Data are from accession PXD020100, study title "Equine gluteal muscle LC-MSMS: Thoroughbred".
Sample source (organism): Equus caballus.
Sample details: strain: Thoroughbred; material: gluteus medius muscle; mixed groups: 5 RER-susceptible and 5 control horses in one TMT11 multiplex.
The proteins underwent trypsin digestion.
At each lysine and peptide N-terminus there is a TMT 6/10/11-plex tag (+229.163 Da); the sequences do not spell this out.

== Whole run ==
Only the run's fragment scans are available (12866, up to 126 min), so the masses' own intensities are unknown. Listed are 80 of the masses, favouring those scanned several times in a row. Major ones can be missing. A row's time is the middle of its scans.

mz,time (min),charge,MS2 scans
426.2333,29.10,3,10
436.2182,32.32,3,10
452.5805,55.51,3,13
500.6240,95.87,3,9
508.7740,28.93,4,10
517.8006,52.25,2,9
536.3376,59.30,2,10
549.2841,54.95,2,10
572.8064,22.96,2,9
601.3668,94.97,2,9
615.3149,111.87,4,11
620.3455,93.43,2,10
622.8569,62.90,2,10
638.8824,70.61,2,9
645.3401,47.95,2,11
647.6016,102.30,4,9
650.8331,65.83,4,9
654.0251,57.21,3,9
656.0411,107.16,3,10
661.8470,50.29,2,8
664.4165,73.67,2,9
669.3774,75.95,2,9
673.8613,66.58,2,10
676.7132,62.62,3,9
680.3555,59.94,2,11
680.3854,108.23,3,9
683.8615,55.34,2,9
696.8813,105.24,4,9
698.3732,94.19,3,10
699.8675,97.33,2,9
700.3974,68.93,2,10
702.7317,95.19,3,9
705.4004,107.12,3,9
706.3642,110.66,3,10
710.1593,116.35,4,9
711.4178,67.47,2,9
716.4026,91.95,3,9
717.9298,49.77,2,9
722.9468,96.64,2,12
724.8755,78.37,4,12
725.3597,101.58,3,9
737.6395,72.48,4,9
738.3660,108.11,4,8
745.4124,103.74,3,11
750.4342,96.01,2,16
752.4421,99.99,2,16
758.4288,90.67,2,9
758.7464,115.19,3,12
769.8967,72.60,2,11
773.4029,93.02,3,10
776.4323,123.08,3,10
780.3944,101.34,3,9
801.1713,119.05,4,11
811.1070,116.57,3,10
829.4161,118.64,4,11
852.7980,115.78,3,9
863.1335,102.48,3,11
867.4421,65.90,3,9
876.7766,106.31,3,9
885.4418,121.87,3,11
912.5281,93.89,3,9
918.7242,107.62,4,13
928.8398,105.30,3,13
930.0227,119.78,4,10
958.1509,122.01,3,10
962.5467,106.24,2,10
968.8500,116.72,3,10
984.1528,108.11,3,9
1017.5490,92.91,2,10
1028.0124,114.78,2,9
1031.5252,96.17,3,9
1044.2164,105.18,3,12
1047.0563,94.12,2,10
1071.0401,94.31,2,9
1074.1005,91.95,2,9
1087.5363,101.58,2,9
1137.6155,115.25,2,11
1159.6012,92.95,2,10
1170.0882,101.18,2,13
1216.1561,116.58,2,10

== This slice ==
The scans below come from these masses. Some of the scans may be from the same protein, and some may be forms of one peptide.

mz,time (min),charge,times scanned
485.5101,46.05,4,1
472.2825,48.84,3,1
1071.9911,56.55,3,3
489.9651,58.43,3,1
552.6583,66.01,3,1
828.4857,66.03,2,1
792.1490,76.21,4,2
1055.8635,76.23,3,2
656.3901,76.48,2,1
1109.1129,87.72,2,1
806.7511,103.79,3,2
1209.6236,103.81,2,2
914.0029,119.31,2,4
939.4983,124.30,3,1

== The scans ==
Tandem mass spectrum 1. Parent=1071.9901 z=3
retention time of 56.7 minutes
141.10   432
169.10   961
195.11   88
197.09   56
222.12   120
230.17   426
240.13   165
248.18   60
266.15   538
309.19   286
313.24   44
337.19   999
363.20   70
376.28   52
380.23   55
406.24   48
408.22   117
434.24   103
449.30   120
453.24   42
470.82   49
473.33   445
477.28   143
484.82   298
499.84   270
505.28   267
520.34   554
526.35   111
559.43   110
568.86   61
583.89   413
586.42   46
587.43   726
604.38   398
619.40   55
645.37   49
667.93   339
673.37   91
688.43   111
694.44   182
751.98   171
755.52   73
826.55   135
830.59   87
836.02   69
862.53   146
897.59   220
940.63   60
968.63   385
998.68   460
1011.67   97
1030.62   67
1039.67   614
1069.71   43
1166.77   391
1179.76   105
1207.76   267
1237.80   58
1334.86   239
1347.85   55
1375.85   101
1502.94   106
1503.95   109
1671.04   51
Interpretation: KPAAAAAPAPAPAPAPAPAPAPAKPK
Reliability: confident, 99%
Runners-up: -
From: Myosin light chain 1/3, skeletal muscle isoform (MYL1, F6ZGD1)
Peaks accounted for: 337.19: internal-APAP, 169.10: internal-PA, 587.43: b1, 1039.67: b7, 520.34: b7^2, 266.15: internal-PAP, 998.68: y5, 473.33: y2, 141.10: internal-PA-28, 230.17: tag ion, 583.89: y7^2, 604.38: b9^2, 1166.77: y7, 968.63: b6, 667.93: y9^2, 484.82: b6^2, 499.84: y5^2, 505.28: internal-PAPAPA, 1207.76: b9, 1334.86: y9, 897.59: b5, 694.44: internal-PAPAK, 751.98: y11^2, 240.13: internal-PAA, 826.55: b4, 449.30: b5^2, 526.35: internal-PAK, 688.43: b11^2, 559.43: a1, 1503.95: y11 13C, 1502.94: y11, 1179.76: a9, 434.24: internal-PAPAP, 1375.85: b11, 1011.67: a7, 830.59: y3, 755.52: b3, 836.02: y13^2, 568.86: b8^2, 940.63: a6, 1237.80: y8, 1347.85: a11, 619.40: y8^2, 376.28: y1, 1671.04: y13, 1069.71: y6, 453.24: internal-PAAAAA

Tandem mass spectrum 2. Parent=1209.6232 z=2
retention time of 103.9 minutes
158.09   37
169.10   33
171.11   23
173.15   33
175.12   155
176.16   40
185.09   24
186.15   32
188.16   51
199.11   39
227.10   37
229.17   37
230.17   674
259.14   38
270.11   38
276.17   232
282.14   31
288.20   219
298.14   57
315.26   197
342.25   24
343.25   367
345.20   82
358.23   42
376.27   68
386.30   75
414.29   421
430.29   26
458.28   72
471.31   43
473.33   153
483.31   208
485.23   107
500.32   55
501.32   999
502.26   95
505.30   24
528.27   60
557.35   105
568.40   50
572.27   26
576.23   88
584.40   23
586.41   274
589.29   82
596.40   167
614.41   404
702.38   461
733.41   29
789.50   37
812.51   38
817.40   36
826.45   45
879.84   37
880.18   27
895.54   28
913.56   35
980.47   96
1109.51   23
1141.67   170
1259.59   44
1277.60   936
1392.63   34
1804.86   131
Interpretation: LASLPTTLDPAEYDISPETR
Reliability: confident, 99%
Runners-up: -
From: NADH dehydrogenase [ubiquinone] 1 beta subcomplex subunit 4 (NDUFB4, A0A5F5Q3R4)
Peaks accounted for: 501.32: b3, 1277.60: y11, 230.17: tag ion, 702.38: y6, 414.29: b2, 614.41: b4, 343.25: b1, 586.41: a4, 276.17: y2, 483.31: b3-18, 315.26: a1, 1141.67: b9, 596.40: b4-18, 175.12: y1, 473.33: a3, 1804.86: y16, 485.23: y4-17, 980.47: y8, 502.26: y4, 576.23: internal-PAEYD, 589.29: y5, 386.30: a2, 528.27: internal-PTTLD, 298.14: internal-PAE, 1259.59: y11-18, 199.11: internal-PT, 812.51: b6, 259.14: y2-17, 227.10: internal-PE, 158.09: y1-17, 817.40: y7, 913.56: b7, 1392.63: y12, 169.10: internal-PA, 895.54: b7-18, 572.27: y5-17, 185.09: internal-SP, 171.11: internal-PT-28, 1109.51: y9

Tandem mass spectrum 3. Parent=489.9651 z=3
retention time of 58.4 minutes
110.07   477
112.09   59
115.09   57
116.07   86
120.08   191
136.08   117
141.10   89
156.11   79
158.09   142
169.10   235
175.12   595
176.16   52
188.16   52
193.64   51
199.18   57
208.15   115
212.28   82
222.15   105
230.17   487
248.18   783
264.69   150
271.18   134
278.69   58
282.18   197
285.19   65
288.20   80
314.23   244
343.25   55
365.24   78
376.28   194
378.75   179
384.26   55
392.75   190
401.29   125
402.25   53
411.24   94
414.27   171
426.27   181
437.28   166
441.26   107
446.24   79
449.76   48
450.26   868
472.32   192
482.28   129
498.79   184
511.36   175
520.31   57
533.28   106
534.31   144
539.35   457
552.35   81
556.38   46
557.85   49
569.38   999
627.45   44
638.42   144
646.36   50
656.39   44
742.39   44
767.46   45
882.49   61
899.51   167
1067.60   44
Interpretation: RGLVEDPALLR
Reliability: confident, 99%
Runners-up: -
From: NADH dehydrogenase [ubiquinone] 1 beta subcomplex subunit 4 (NDUFB4, A0A5F5Q3R4)
Peaks accounted for: 569.38: y5, 450.26: b6^2, 175.12: y1, 230.17: tag ion, 539.35: b3-17, 169.10: internal-PA, 282.18: internal-PAL, 472.32: y4, 392.75: b5^2, 498.79: b7^2, 426.27: b2-17, 899.51: b6, 534.31: b8^2, 638.42: b4-17, 158.09: y1-17, 271.18: y2-17, 401.29: y3, 441.26: b6-18^2, 222.15: b2^2, 141.10: internal-PA-28, 552.35: y5-17, 288.20: y2, 285.19: y5^2, 882.49: b6-17, 112.09: R-17 immonium, 278.69: b3^2, 384.26: y3-17, 193.64: b1^2, 556.38: b3, 767.46: b5-17, 1067.60: b8

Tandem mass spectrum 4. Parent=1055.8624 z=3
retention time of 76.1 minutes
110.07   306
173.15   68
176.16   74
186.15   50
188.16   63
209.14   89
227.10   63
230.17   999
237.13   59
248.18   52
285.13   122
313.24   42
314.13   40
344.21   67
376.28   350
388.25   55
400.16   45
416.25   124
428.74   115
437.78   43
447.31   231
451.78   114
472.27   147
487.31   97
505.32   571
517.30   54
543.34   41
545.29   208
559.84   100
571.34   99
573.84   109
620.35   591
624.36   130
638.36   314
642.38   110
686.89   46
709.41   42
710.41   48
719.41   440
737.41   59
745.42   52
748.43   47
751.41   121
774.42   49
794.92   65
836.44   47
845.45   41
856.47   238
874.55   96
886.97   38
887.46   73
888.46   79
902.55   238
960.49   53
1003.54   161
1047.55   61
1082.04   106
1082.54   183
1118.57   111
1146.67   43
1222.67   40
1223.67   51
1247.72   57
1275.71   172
Interpretation: WEKPFEPESTTEQDFHVDEK
Reliability: confident, 99%
Runners-up: -
From: a variant or close relative of Alpha-1-antiproteinase 2 (P38029)
Peaks accounted for: 230.17: tag ion, 620.35: y3, 505.32: y2, 719.41: y4, 376.28: y1, 638.36: b6^2, 110.07: H immonium, 856.47: y5, 902.55: b3, 545.29: b2, 1082.54: b14^2 13C, 1275.71: b6, 1003.54: y6, 416.25: b1, 285.13: internal-FH, 751.41: b8^2, 428.74: y5^2, 451.78: b3^2, 1118.57: y7, 573.84: b5^2, 1082.04: b14^2, 487.31: y2-18, 874.55: a3, 209.14: internal-HV-28, 887.46: b11-17^2, 794.92: b9^2, 227.10: internal-EP, 237.13: internal-HV, 1247.72: a6, 388.25: a1, 517.30: a2, 960.49: b12^2, 836.44: b10-18^2, 686.89: b7^2, 400.16: internal-DFH, 1146.67: b5, 845.45: b10^2, 314.13: internal-PES, 886.97: b11-18^2

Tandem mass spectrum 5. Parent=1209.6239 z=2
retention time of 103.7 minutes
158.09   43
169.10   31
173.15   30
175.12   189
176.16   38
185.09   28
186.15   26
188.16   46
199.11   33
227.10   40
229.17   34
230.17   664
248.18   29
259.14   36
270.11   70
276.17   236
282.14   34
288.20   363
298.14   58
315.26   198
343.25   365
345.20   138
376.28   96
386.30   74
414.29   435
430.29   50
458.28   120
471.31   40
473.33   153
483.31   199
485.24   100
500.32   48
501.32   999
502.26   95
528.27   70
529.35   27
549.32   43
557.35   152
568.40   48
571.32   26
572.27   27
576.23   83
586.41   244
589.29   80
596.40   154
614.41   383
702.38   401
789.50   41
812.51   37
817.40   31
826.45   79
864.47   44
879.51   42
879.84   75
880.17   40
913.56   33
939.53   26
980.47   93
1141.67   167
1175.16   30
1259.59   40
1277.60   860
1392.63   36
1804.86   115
The same precursor as scan 2 and at about the same time. Recurring here: scan 2's y4, y5, y6, y7, y8, y11, y12 and y16.
Interpretation: LASLPTTLDPAEYDISPETR
Reliability: confident, 99%
Runners-up: -
From: NADH dehydrogenase [ubiquinone] 1 beta subcomplex subunit 4 (NDUFB4, A0A5F5Q3R4)
Peaks accounted for: 501.32: b3, 1277.60: y11, 230.17: tag ion, 414.29: b2, 702.38: y6, 614.41: b4, 343.25: b1, 586.41: a4, 276.17: y2, 483.31: b3-18, 315.26: a1, 175.12: y1, 1141.67: b9, 596.40: b4-18, 473.33: a3, 1804.86: y16, 485.24: y4-17, 502.26: y4, 980.47: y8, 576.23: internal-PAEYD, 589.29: y5, 386.30: a2, 528.27: internal-PTTLD, 298.14: internal-PAE, 158.09: y1-17, 227.10: internal-PE, 1259.59: y11-18, 812.51: b6, 1392.63: y12, 259.14: y2-17, 913.56: b7, 199.11: internal-PT, 817.40: y7, 169.10: internal-PA, 185.09: internal-SP, 572.27: y5-17

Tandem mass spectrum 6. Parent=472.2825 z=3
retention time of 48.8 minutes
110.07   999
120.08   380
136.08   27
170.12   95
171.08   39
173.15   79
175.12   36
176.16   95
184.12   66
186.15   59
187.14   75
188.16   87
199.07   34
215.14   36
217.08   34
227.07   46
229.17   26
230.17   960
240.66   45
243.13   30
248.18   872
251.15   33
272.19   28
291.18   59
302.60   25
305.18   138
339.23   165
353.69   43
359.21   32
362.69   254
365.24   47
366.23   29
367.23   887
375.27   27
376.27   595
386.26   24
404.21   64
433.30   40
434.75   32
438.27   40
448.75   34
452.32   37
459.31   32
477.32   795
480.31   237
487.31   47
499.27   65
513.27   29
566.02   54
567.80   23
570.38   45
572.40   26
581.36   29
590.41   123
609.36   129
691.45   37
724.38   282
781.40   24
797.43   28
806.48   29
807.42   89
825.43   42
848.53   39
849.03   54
Interpretation: HLEDTLTK
Reliability: confident, 99%
Runners-up: -
From: Alpha-1-antiproteinase 2 (P38029)
Peaks accounted for: 110.07: H immonium, 230.17: tag ion, 367.23: b1, 477.32: y2, 376.27: y1, 724.38: b4, 362.69: b4^2, 480.31: b2, 339.23: a1, 305.18: b3^2, 609.36: b3, 590.41: y3, 807.42: b5-18, 187.14: internal-TL-28, 184.12: b1^2, 404.21: b5-18^2, 240.66: b2^2, 353.69: b4-18^2, 825.43: b5, 452.32: a2, 691.45: y4, 215.14: internal-TL, 199.07: internal-DT-18, 217.08: internal-DT, 459.31: y2-18, 243.13: internal-LE, 581.36: a3, 806.48: y5, 797.43: a5, 572.40: y3-18

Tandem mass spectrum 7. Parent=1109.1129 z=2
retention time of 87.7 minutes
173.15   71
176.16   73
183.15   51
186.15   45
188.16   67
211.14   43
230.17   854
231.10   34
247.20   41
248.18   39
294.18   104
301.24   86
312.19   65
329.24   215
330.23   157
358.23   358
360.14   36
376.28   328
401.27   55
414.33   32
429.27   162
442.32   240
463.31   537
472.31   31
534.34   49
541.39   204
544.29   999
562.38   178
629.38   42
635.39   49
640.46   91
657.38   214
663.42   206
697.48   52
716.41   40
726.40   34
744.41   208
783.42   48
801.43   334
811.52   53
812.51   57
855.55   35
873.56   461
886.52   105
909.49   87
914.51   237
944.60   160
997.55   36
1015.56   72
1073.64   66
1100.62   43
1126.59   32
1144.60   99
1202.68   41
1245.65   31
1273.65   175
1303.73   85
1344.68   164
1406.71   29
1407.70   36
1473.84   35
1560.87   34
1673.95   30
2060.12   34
Interpretation: QADLSGITEEAPLTVSK
Reliability: confident, 99%
Runners-up: -
From: a variant or close relative of Alpha-1-antiproteinase 2 (P38029)
Peaks accounted for: 544.29: b3, 230.17: tag ion, 463.31: y2, 873.56: y6, 358.23: b1, 801.43: b6, 376.28: y1, 914.51: b7, 657.38: b4, 744.41: b5, 663.42: y4, 562.38: y3, 1273.65: b10, 1344.68: b11, 429.27: b2, 944.60: y7, 330.23: a1, 886.52: a7, 294.18: internal-PLT-18, 1144.60: b9, 1303.73: y10, 1015.56: b8, 1073.64: y8, 312.19: internal-PLT, 401.27: a2, 183.15: internal-PL-28, 783.42: b6-18, 1100.62: prec-17^2, 211.14: internal-PL, 629.38: a4, 1202.68: y9, 716.41: a5, 997.55: b8-18, 360.14: internal-TEE, 855.55: y6-18, 1473.84: y12, 231.10: internal-TE, 726.40: b5-18, 1560.87: y13, 1126.59: b9-18, 1245.65: a10, 1673.95: y14

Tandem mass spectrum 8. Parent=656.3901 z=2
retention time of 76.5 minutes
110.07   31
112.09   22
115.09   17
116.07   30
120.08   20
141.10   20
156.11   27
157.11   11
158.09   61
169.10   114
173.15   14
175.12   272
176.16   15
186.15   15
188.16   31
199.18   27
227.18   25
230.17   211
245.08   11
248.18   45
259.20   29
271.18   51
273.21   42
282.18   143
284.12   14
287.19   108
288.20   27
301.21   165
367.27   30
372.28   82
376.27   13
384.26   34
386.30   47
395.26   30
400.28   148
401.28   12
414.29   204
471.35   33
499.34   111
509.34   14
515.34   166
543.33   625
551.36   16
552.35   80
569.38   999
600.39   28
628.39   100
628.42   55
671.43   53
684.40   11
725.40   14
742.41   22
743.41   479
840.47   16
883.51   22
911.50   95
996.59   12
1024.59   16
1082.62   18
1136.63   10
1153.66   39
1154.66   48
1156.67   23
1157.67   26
Relative to scan 3, the neutral mass is about 156.11 Da lighter. Shared peaks include that scan's y1, y2, y3 and y5. Shifted by that mass: scan 3's b3 to 400.28 (b2 here), b6 to 743.41 (b5 here), b8 to 911.50 (b7 here).
Interpretation: GLVEDPALLR
Reliability: confident, 99%
Runners-up: -
From: NADH dehydrogenase [ubiquinone] 1 beta subcomplex subunit 4 (NDUFB4, A0A5F5Q3R4)
Peaks accounted for: 569.38: y5, 743.41: b5, 175.12: y1, 230.17: tag ion, 400.28: b2, 282.18: internal-PAL, 169.10: internal-PA, 499.34: b3, 287.19: b1, 628.39: b4, 911.50: b7, 372.28: a2, 552.35: y5-17, 158.09: y1-17, 271.18: y2-17, 384.26: y3-17, 471.35: a3, 395.26: internal-PALL, 259.20: a1, 600.39: a4, 288.20: y2, 199.18: internal-LL-28, 227.18: internal-LL, 883.51: a7, 112.09: R-17 immonium, 141.10: internal-PA-28, 840.47: b6, 1024.59: b8, 725.40: b5-18, 284.12: internal-DPA, 996.59: a8, 401.28: y3, 245.08: internal-ED, 684.40: y6, 157.11: y1-18

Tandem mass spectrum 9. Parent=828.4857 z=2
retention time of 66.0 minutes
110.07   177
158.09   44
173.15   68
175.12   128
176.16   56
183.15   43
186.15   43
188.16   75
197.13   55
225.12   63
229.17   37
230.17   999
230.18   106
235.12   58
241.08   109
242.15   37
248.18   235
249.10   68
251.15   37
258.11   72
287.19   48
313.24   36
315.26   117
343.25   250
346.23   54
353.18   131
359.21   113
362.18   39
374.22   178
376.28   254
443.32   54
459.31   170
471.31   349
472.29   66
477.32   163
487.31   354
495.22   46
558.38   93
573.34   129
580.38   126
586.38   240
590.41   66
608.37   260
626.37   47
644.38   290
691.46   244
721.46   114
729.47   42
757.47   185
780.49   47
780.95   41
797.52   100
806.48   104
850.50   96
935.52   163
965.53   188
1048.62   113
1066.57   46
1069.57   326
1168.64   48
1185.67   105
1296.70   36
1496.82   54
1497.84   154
Compared with scan 6, this peptide measures about 241.13 Da heavier. The peaks in common include that scan's y1, y2, y3, y4 and y5. Moved by the same mass: that scan's b1 to 608.37 (b3 here), b2 to 721.46 (b4 here), b3 to 850.50 (b5 here), b4 to 965.53 (b6 here), b5 to 1066.57 (b7 here).
Interpretation: LQHLEDTLTK
Reliability: confident, 99%
Runners-up: -
From: Alpha-1-antiproteinase 2 (P38029)
Peaks accounted for: 230.17: tag ion, 471.31: b2, 608.37: b3, 376.28: y1, 343.25: b1, 691.46: y4, 965.53: b6, 110.07: H immonium, 459.31: y2-18, 477.32: y2, 935.52: y6, 580.38: a3, 315.26: a1, 721.46: b4, 1048.62: y7, 1185.67: y8, 806.48: y5, 850.50: b5, 590.41: y3, 443.32: a2, 1168.64: y8-17, 495.22: internal-HLED, 1066.57: b7, 1296.70: y9-17

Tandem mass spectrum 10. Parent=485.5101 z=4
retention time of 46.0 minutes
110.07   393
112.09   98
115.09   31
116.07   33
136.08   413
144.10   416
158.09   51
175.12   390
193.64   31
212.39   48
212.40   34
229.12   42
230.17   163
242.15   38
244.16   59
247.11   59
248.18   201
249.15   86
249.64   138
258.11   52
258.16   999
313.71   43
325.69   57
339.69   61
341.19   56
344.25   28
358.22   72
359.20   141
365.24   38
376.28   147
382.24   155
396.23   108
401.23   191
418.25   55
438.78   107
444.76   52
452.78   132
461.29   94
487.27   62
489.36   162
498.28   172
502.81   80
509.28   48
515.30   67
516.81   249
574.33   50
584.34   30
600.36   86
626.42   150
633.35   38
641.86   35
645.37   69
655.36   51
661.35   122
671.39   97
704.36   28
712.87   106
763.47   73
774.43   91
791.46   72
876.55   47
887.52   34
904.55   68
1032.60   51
Interpretation: REYLLQYNDPSRR
Reliability: confident, 99%
Runners-up: -
From: NADH dehydrogenase [ubiquinone] 1 beta subcomplex subunit 4 (NDUFB4, A0A5F5Q3R4)
Peaks accounted for: 136.08: Y immonium, 175.12: y1, 516.81: b6^2, 401.23: y3-17, 230.17: tag ion, 452.78: b5^2, 661.35: b3-17, 396.23: b4^2, 712.87: b9^2, 112.09: R-17 immonium, 774.43: b4-17, 763.47: a4, 791.46: b4, 904.55: b5, 339.69: b3^2, 341.19: internal-PSR, 418.25: y3, 158.09: y1-17, 1032.60: b6, 655.36: b8^2, 876.55: a5, 242.15: internal-LQ, 887.52: b5-17, 193.64: b1^2, 704.36: b9-17^2

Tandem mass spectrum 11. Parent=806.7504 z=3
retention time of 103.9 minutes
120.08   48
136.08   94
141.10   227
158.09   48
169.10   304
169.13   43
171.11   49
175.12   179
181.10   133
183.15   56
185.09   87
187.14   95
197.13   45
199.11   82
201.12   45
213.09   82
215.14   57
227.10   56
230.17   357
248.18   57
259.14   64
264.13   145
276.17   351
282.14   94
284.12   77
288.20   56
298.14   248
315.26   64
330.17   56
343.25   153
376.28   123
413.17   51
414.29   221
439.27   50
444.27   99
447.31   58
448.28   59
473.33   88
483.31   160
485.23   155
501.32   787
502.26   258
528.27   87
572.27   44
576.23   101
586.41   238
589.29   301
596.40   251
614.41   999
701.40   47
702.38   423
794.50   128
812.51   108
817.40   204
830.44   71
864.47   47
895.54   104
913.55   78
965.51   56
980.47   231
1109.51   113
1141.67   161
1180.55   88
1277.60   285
Same neutral mass as scan 2, at another charge and at about the same time. Recurring here: scan 2's y2, y4, y5, y6, y7, y8, y9 and y11.
Interpretation: LASLPTTLDPAEYDISPETR
Reliability: confident, 99%
Runners-up: -
From: NADH dehydrogenase [ubiquinone] 1 beta subcomplex subunit 4 (NDUFB4, A0A5F5Q3R4)
Peaks accounted for: 614.41: b4, 501.32: b3, 702.38: y6, 230.17: tag ion, 276.17: y2, 169.10: internal-PA, 589.29: y5, 1277.60: y11, 502.26: y4, 596.40: b4-18, 298.14: internal-PAE, 586.41: a4, 980.47: y8, 141.10: internal-PA-28, 414.29: b2, 817.40: y7, 175.12: y1, 1141.67: b9, 483.31: b3-18, 485.23: y4-17, 343.25: b1, 181.10: internal-PT-18, 794.50: b6-18, 1109.51: y9, 812.51: b6, 895.54: b7-18, 576.23: internal-PAEYD, 187.14: internal-TL-28, 136.08: Y immonium, 1180.55: y10, 473.33: a3, 528.27: internal-PTTLD, 185.09: internal-SP, 199.11: internal-PT, 213.09: internal-DP, 913.55: b7, 284.12: internal-DPA, 259.14: y2-17, 315.26: a1, 215.14: internal-TL, 227.10: internal-PE, 330.17: internal-TLD, 413.17: internal-DPAE, 171.11: internal-PT-28, 158.09: y1-17, 201.12: internal-SL, 197.13: internal-TL-18, 572.27: y5-17

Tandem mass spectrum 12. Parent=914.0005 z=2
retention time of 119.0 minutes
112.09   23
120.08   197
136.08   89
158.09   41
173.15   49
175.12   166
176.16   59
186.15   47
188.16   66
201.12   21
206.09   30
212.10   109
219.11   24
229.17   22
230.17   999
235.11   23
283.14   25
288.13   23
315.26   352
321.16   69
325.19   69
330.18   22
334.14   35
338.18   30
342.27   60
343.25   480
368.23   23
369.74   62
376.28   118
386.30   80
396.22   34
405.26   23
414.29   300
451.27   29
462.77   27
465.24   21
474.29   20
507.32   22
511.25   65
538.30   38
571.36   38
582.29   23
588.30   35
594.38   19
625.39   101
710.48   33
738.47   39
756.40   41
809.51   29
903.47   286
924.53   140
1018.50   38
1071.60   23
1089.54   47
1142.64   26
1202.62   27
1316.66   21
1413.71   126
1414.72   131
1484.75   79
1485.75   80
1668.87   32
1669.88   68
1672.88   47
Interpretation: IAPNLADFAFSLYR
Reliability: confident, 99%
Runners-up: -
From: Alpha-1-antiproteinase 2 (P38029)
Peaks accounted for: 230.17: tag ion, 343.25: b1, 315.26: a1, 414.29: b2, 903.47: y7, 120.08: F immonium, 175.12: y1, 924.53: b7, 1414.72: y12 13C, 1413.71: y12, 212.10: internal-PN, 625.39: b4, 136.08: Y immonium, 386.30: a2, 1485.75: y13 13C, 1484.75: y13, 321.16: y2-17, 325.19: internal-PNL, 511.25: internal-PNLAD, 1089.54: y9, 756.40: y6, 158.09: y1-17, 738.47: b5, 1018.50: y8, 538.30: y4, 334.14: internal-ADF, 396.22: internal-APNL, 710.48: a5, 338.18: y2, 809.51: b6, 451.27: y3, 1202.62: y10, 1142.64: b9, 283.14: internal-APN, 219.11: internal-FA, 1071.60: b8, 235.11: internal-FS, 112.09: R-17 immonium, 1316.66: y11, 201.12: internal-SL

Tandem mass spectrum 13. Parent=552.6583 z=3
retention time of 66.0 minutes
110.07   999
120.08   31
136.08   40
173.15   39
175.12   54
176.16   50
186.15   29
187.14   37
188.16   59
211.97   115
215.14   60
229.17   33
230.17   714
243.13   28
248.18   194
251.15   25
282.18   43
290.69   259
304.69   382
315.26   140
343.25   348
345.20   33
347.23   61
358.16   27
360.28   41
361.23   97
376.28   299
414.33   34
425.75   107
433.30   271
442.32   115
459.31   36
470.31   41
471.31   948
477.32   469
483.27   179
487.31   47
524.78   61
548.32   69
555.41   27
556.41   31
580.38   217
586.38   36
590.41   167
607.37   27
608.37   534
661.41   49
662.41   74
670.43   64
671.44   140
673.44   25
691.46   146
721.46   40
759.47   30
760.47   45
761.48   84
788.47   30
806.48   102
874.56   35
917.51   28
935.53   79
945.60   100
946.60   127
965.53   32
The same neutral mass as scan 9, at another charge and at about the same time. Recurring here: that scan's b4, b6, y1, y2, y3, y4, y5 and y6.
Interpretation: LQHLEDTLTK
Reliability: confident, 99%
Runners-up: -
From: Alpha-1-antiproteinase 2 (P38029)
Peaks accounted for: 110.07: H immonium, 471.31: b2, 230.17: tag ion, 608.37: b3, 477.32: y2, 304.69: b3^2, 343.25: b1, 376.28: y1, 580.38: a3, 483.27: b6^2, 590.41: y3, 691.46: y4, 315.26: a1, 425.75: b5^2, 806.48: y5, 361.23: b4^2, 935.53: y6, 524.78: b7-18^2, 215.14: internal-TL, 721.46: b4, 187.14: internal-TL-28, 459.31: y2-18, 965.53: b6, 788.47: y5-18, 243.13: internal-LE, 917.51: y6-18, 358.16: internal-LED, 673.44: y4-18, 251.15: internal-HL

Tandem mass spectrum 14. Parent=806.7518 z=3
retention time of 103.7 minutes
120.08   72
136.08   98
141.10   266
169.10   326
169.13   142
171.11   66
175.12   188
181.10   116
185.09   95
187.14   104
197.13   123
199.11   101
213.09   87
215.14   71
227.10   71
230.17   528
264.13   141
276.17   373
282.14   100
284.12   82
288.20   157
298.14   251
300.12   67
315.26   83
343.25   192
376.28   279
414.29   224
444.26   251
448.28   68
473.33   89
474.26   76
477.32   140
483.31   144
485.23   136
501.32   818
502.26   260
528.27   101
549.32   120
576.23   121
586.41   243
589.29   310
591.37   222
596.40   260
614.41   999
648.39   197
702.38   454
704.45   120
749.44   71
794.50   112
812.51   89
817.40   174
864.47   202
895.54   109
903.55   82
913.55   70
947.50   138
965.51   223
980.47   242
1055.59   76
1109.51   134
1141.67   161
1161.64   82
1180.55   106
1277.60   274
Same neutral mass as scan 5, in a different charge state and at about the same time. Shared peaks include scan 5's y1, y2, y4, y5, y6, y7, y8 and y11.
Interpretation: LASLPTTLDPAEYDISPETR
Reliability: confident, 99%
Runners-up: -
From: NADH dehydrogenase [ubiquinone] 1 beta subcomplex subunit 4 (NDUFB4, A0A5F5Q3R4)
Peaks accounted for: 614.41: b4, 501.32: b3, 230.17: tag ion, 702.38: y6, 276.17: y2, 169.10: internal-PA, 589.29: y5, 1277.60: y11, 141.10: internal-PA-28, 596.40: b4-18, 502.26: y4, 298.14: internal-PAE, 586.41: a4, 980.47: y8, 414.29: b2, 343.25: b1, 175.12: y1, 817.40: y7, 1141.67: b9, 483.31: b3-18, 485.23: y4-17, 1109.51: y9, 197.13: internal-TL-18, 576.23: internal-PAEYD, 181.10: internal-PT-18, 794.50: b6-18, 895.54: b7-18, 1180.55: y10, 187.14: internal-TL-28, 528.27: internal-PTTLD, 199.11: internal-PT, 136.08: Y immonium, 185.09: internal-SP, 812.51: b6, 473.33: a3, 213.09: internal-DP, 315.26: a1, 284.12: internal-DPA, 227.10: internal-PE, 215.14: internal-TL, 913.55: b7, 171.11: internal-PT-28
Likely also present: FTAVTDTPVLLQAQLNTK/3 at m/z 806.80, with 376.28: y1, 477.32: y2, 549.32: b3, 591.37: y3, 648.39: b4, 704.45: y4, 749.44: b5, 864.47: b6, 903.55: y6, 965.51: b7, 1161.64: b9

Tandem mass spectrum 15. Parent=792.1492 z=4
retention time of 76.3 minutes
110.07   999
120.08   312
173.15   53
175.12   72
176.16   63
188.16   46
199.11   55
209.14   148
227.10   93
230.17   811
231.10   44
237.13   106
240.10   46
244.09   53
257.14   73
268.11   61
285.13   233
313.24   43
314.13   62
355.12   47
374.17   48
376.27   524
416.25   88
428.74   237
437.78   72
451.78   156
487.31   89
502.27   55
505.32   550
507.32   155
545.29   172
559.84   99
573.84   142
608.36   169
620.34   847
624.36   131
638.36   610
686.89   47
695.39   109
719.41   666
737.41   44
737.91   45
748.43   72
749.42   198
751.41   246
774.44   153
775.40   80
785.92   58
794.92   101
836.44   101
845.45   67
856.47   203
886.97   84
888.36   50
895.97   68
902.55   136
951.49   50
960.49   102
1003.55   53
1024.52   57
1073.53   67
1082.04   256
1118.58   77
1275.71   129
Same neutral mass as scan 4, at another charge and at about the same time. Shared peaks include that scan's y1, y2, y3, y4, y5, y5^2, y6 and y7.
Interpretation: WEKPFEPESTTEQDFHVDEK
Reliability: confident, 99%
Runners-up: -
From: a variant or close relative of Alpha-1-antiproteinase 2 (P38029)
Peaks accounted for: 110.07: H immonium, 620.34: y3, 230.17: tag ion, 719.41: y4, 638.36: b6^2, 505.32: y2, 376.27: y1, 120.08: F immonium, 1082.04: b14^2, 751.41: b8^2, 428.74: y5^2, 285.13: internal-FH, 856.47: y5, 545.29: b2, 451.78: b3^2, 209.14: internal-HV-28, 573.84: b5^2, 902.55: b3, 1275.71: b6, 237.13: internal-HV, 960.49: b12^2, 794.92: b9^2, 836.44: b10-18^2, 227.10: internal-EP, 487.31: y2-18, 416.25: b1, 886.97: b11-18^2, 1118.58: y7, 257.14: internal-FH-28, 895.97: b11^2, 1073.53: b14-17^2, 845.45: b10^2, 314.13: internal-PES, 785.92: b9-18^2, 1024.52: b13^2, 199.11: internal-EP-28, 502.27: y6^2, 1003.55: y6, 244.09: internal-QD, 951.49: b12-18^2, 374.17: internal-PFE, 686.89: b7^2, 231.10: internal-TE

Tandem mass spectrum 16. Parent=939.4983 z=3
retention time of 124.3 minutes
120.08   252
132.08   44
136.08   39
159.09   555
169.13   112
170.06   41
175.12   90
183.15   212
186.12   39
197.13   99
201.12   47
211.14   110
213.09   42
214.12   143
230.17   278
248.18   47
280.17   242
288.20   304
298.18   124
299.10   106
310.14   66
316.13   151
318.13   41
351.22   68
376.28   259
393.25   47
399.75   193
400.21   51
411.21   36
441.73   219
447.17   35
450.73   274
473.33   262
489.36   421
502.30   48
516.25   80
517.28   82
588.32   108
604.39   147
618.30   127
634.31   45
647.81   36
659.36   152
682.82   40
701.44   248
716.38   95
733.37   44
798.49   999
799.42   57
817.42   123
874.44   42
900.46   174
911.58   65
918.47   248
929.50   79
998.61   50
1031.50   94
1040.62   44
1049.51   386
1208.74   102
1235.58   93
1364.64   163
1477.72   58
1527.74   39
Interpretation: GTEAAGTTMWEIMPISLPPDLK
Reliability: confident, 99%
Runners-up: -
From: Alpha-1-antiproteinase 2 (P38029)
Peaks accounted for: 798.49: y5, 159.09: W immonium, 489.36: y2, 1049.51: b9, 230.17: tag ion, 376.28: y1, 701.44: y4, 918.47: b8, 280.17: internal-PIS-18, 183.15: internal-PI-28, 399.75: y5^2, 900.46: b8-18, 1364.64: b11, 659.36: b5, 316.13: internal-WE, 604.39: y3, 298.18: internal-PIS, 817.42: b7, 211.14: internal-PI, 588.32: b4, 1208.74: y9, 716.38: b6, 1031.50: b9-18, 1235.58: b10, 517.28: b3, 351.22: y4^2, 310.14: internal-PPD, 911.58: y6, 1477.72: b12, 799.42: b7-18, 998.61: y7, 201.12: internal-IS, 213.09: internal-PD, 318.13: internal-MW, 447.17: internal-MWE

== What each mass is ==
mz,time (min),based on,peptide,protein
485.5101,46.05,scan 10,REYLLQYNDPSRR,NDUFB4
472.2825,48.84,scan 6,HLEDTLTK,Alpha-1-antiproteinase 2 (P38029)
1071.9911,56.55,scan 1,KPAAAAAPAPAPAPAPAPAPAPAKPK,MYL1
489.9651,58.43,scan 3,RGLVEDPALLR,NDUFB4
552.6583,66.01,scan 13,LQHLEDTLTK,Alpha-1-antiproteinase 2 (P38029)
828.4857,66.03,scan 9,LQHLEDTLTK,Alpha-1-antiproteinase 2 (P38029)
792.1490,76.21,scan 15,WEKPFEPESTTEQDFHVDEK,a variant or close relative of Alpha-1-antiproteinase 2 (P38029)
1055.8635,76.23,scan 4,WEKPFEPESTTEQDFHVDEK,a variant or close relative of Alpha-1-antiproteinase 2 (P38029)
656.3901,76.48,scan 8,GLVEDPALLR,NDUFB4
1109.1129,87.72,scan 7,QADLSGITEEAPLTVSK,a variant or close relative of Alpha-1-antiproteinase 2 (P38029)
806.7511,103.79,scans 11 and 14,LASLPTTLDPAEYDISPETR,NDUFB4
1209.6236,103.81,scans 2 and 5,LASLPTTLDPAEYDISPETR,NDUFB4
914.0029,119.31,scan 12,IAPNLADFAFSLYR,Alpha-1-antiproteinase 2 (P38029)
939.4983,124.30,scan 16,GTEAAGTTMWEIMPISLPPDLK,Alpha-1-antiproteinase 2 (P38029)

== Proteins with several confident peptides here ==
- Scans 2, 3, 5, 8, 10, 11 and 14: 4 peptides of NADH dehydrogenase [ubiquinone] 1 beta subcomplex subunit 4 (NDUFB4, A0A5F5Q3R4). These scans cover residues 11-30 and 45-67 of its 139 residues.
- Scans 4, 6, 7, 9, 12, 13, 15 and 16: 6 peptides of Alpha-1-antiproteinase 2 (P38029) or of its close relatives.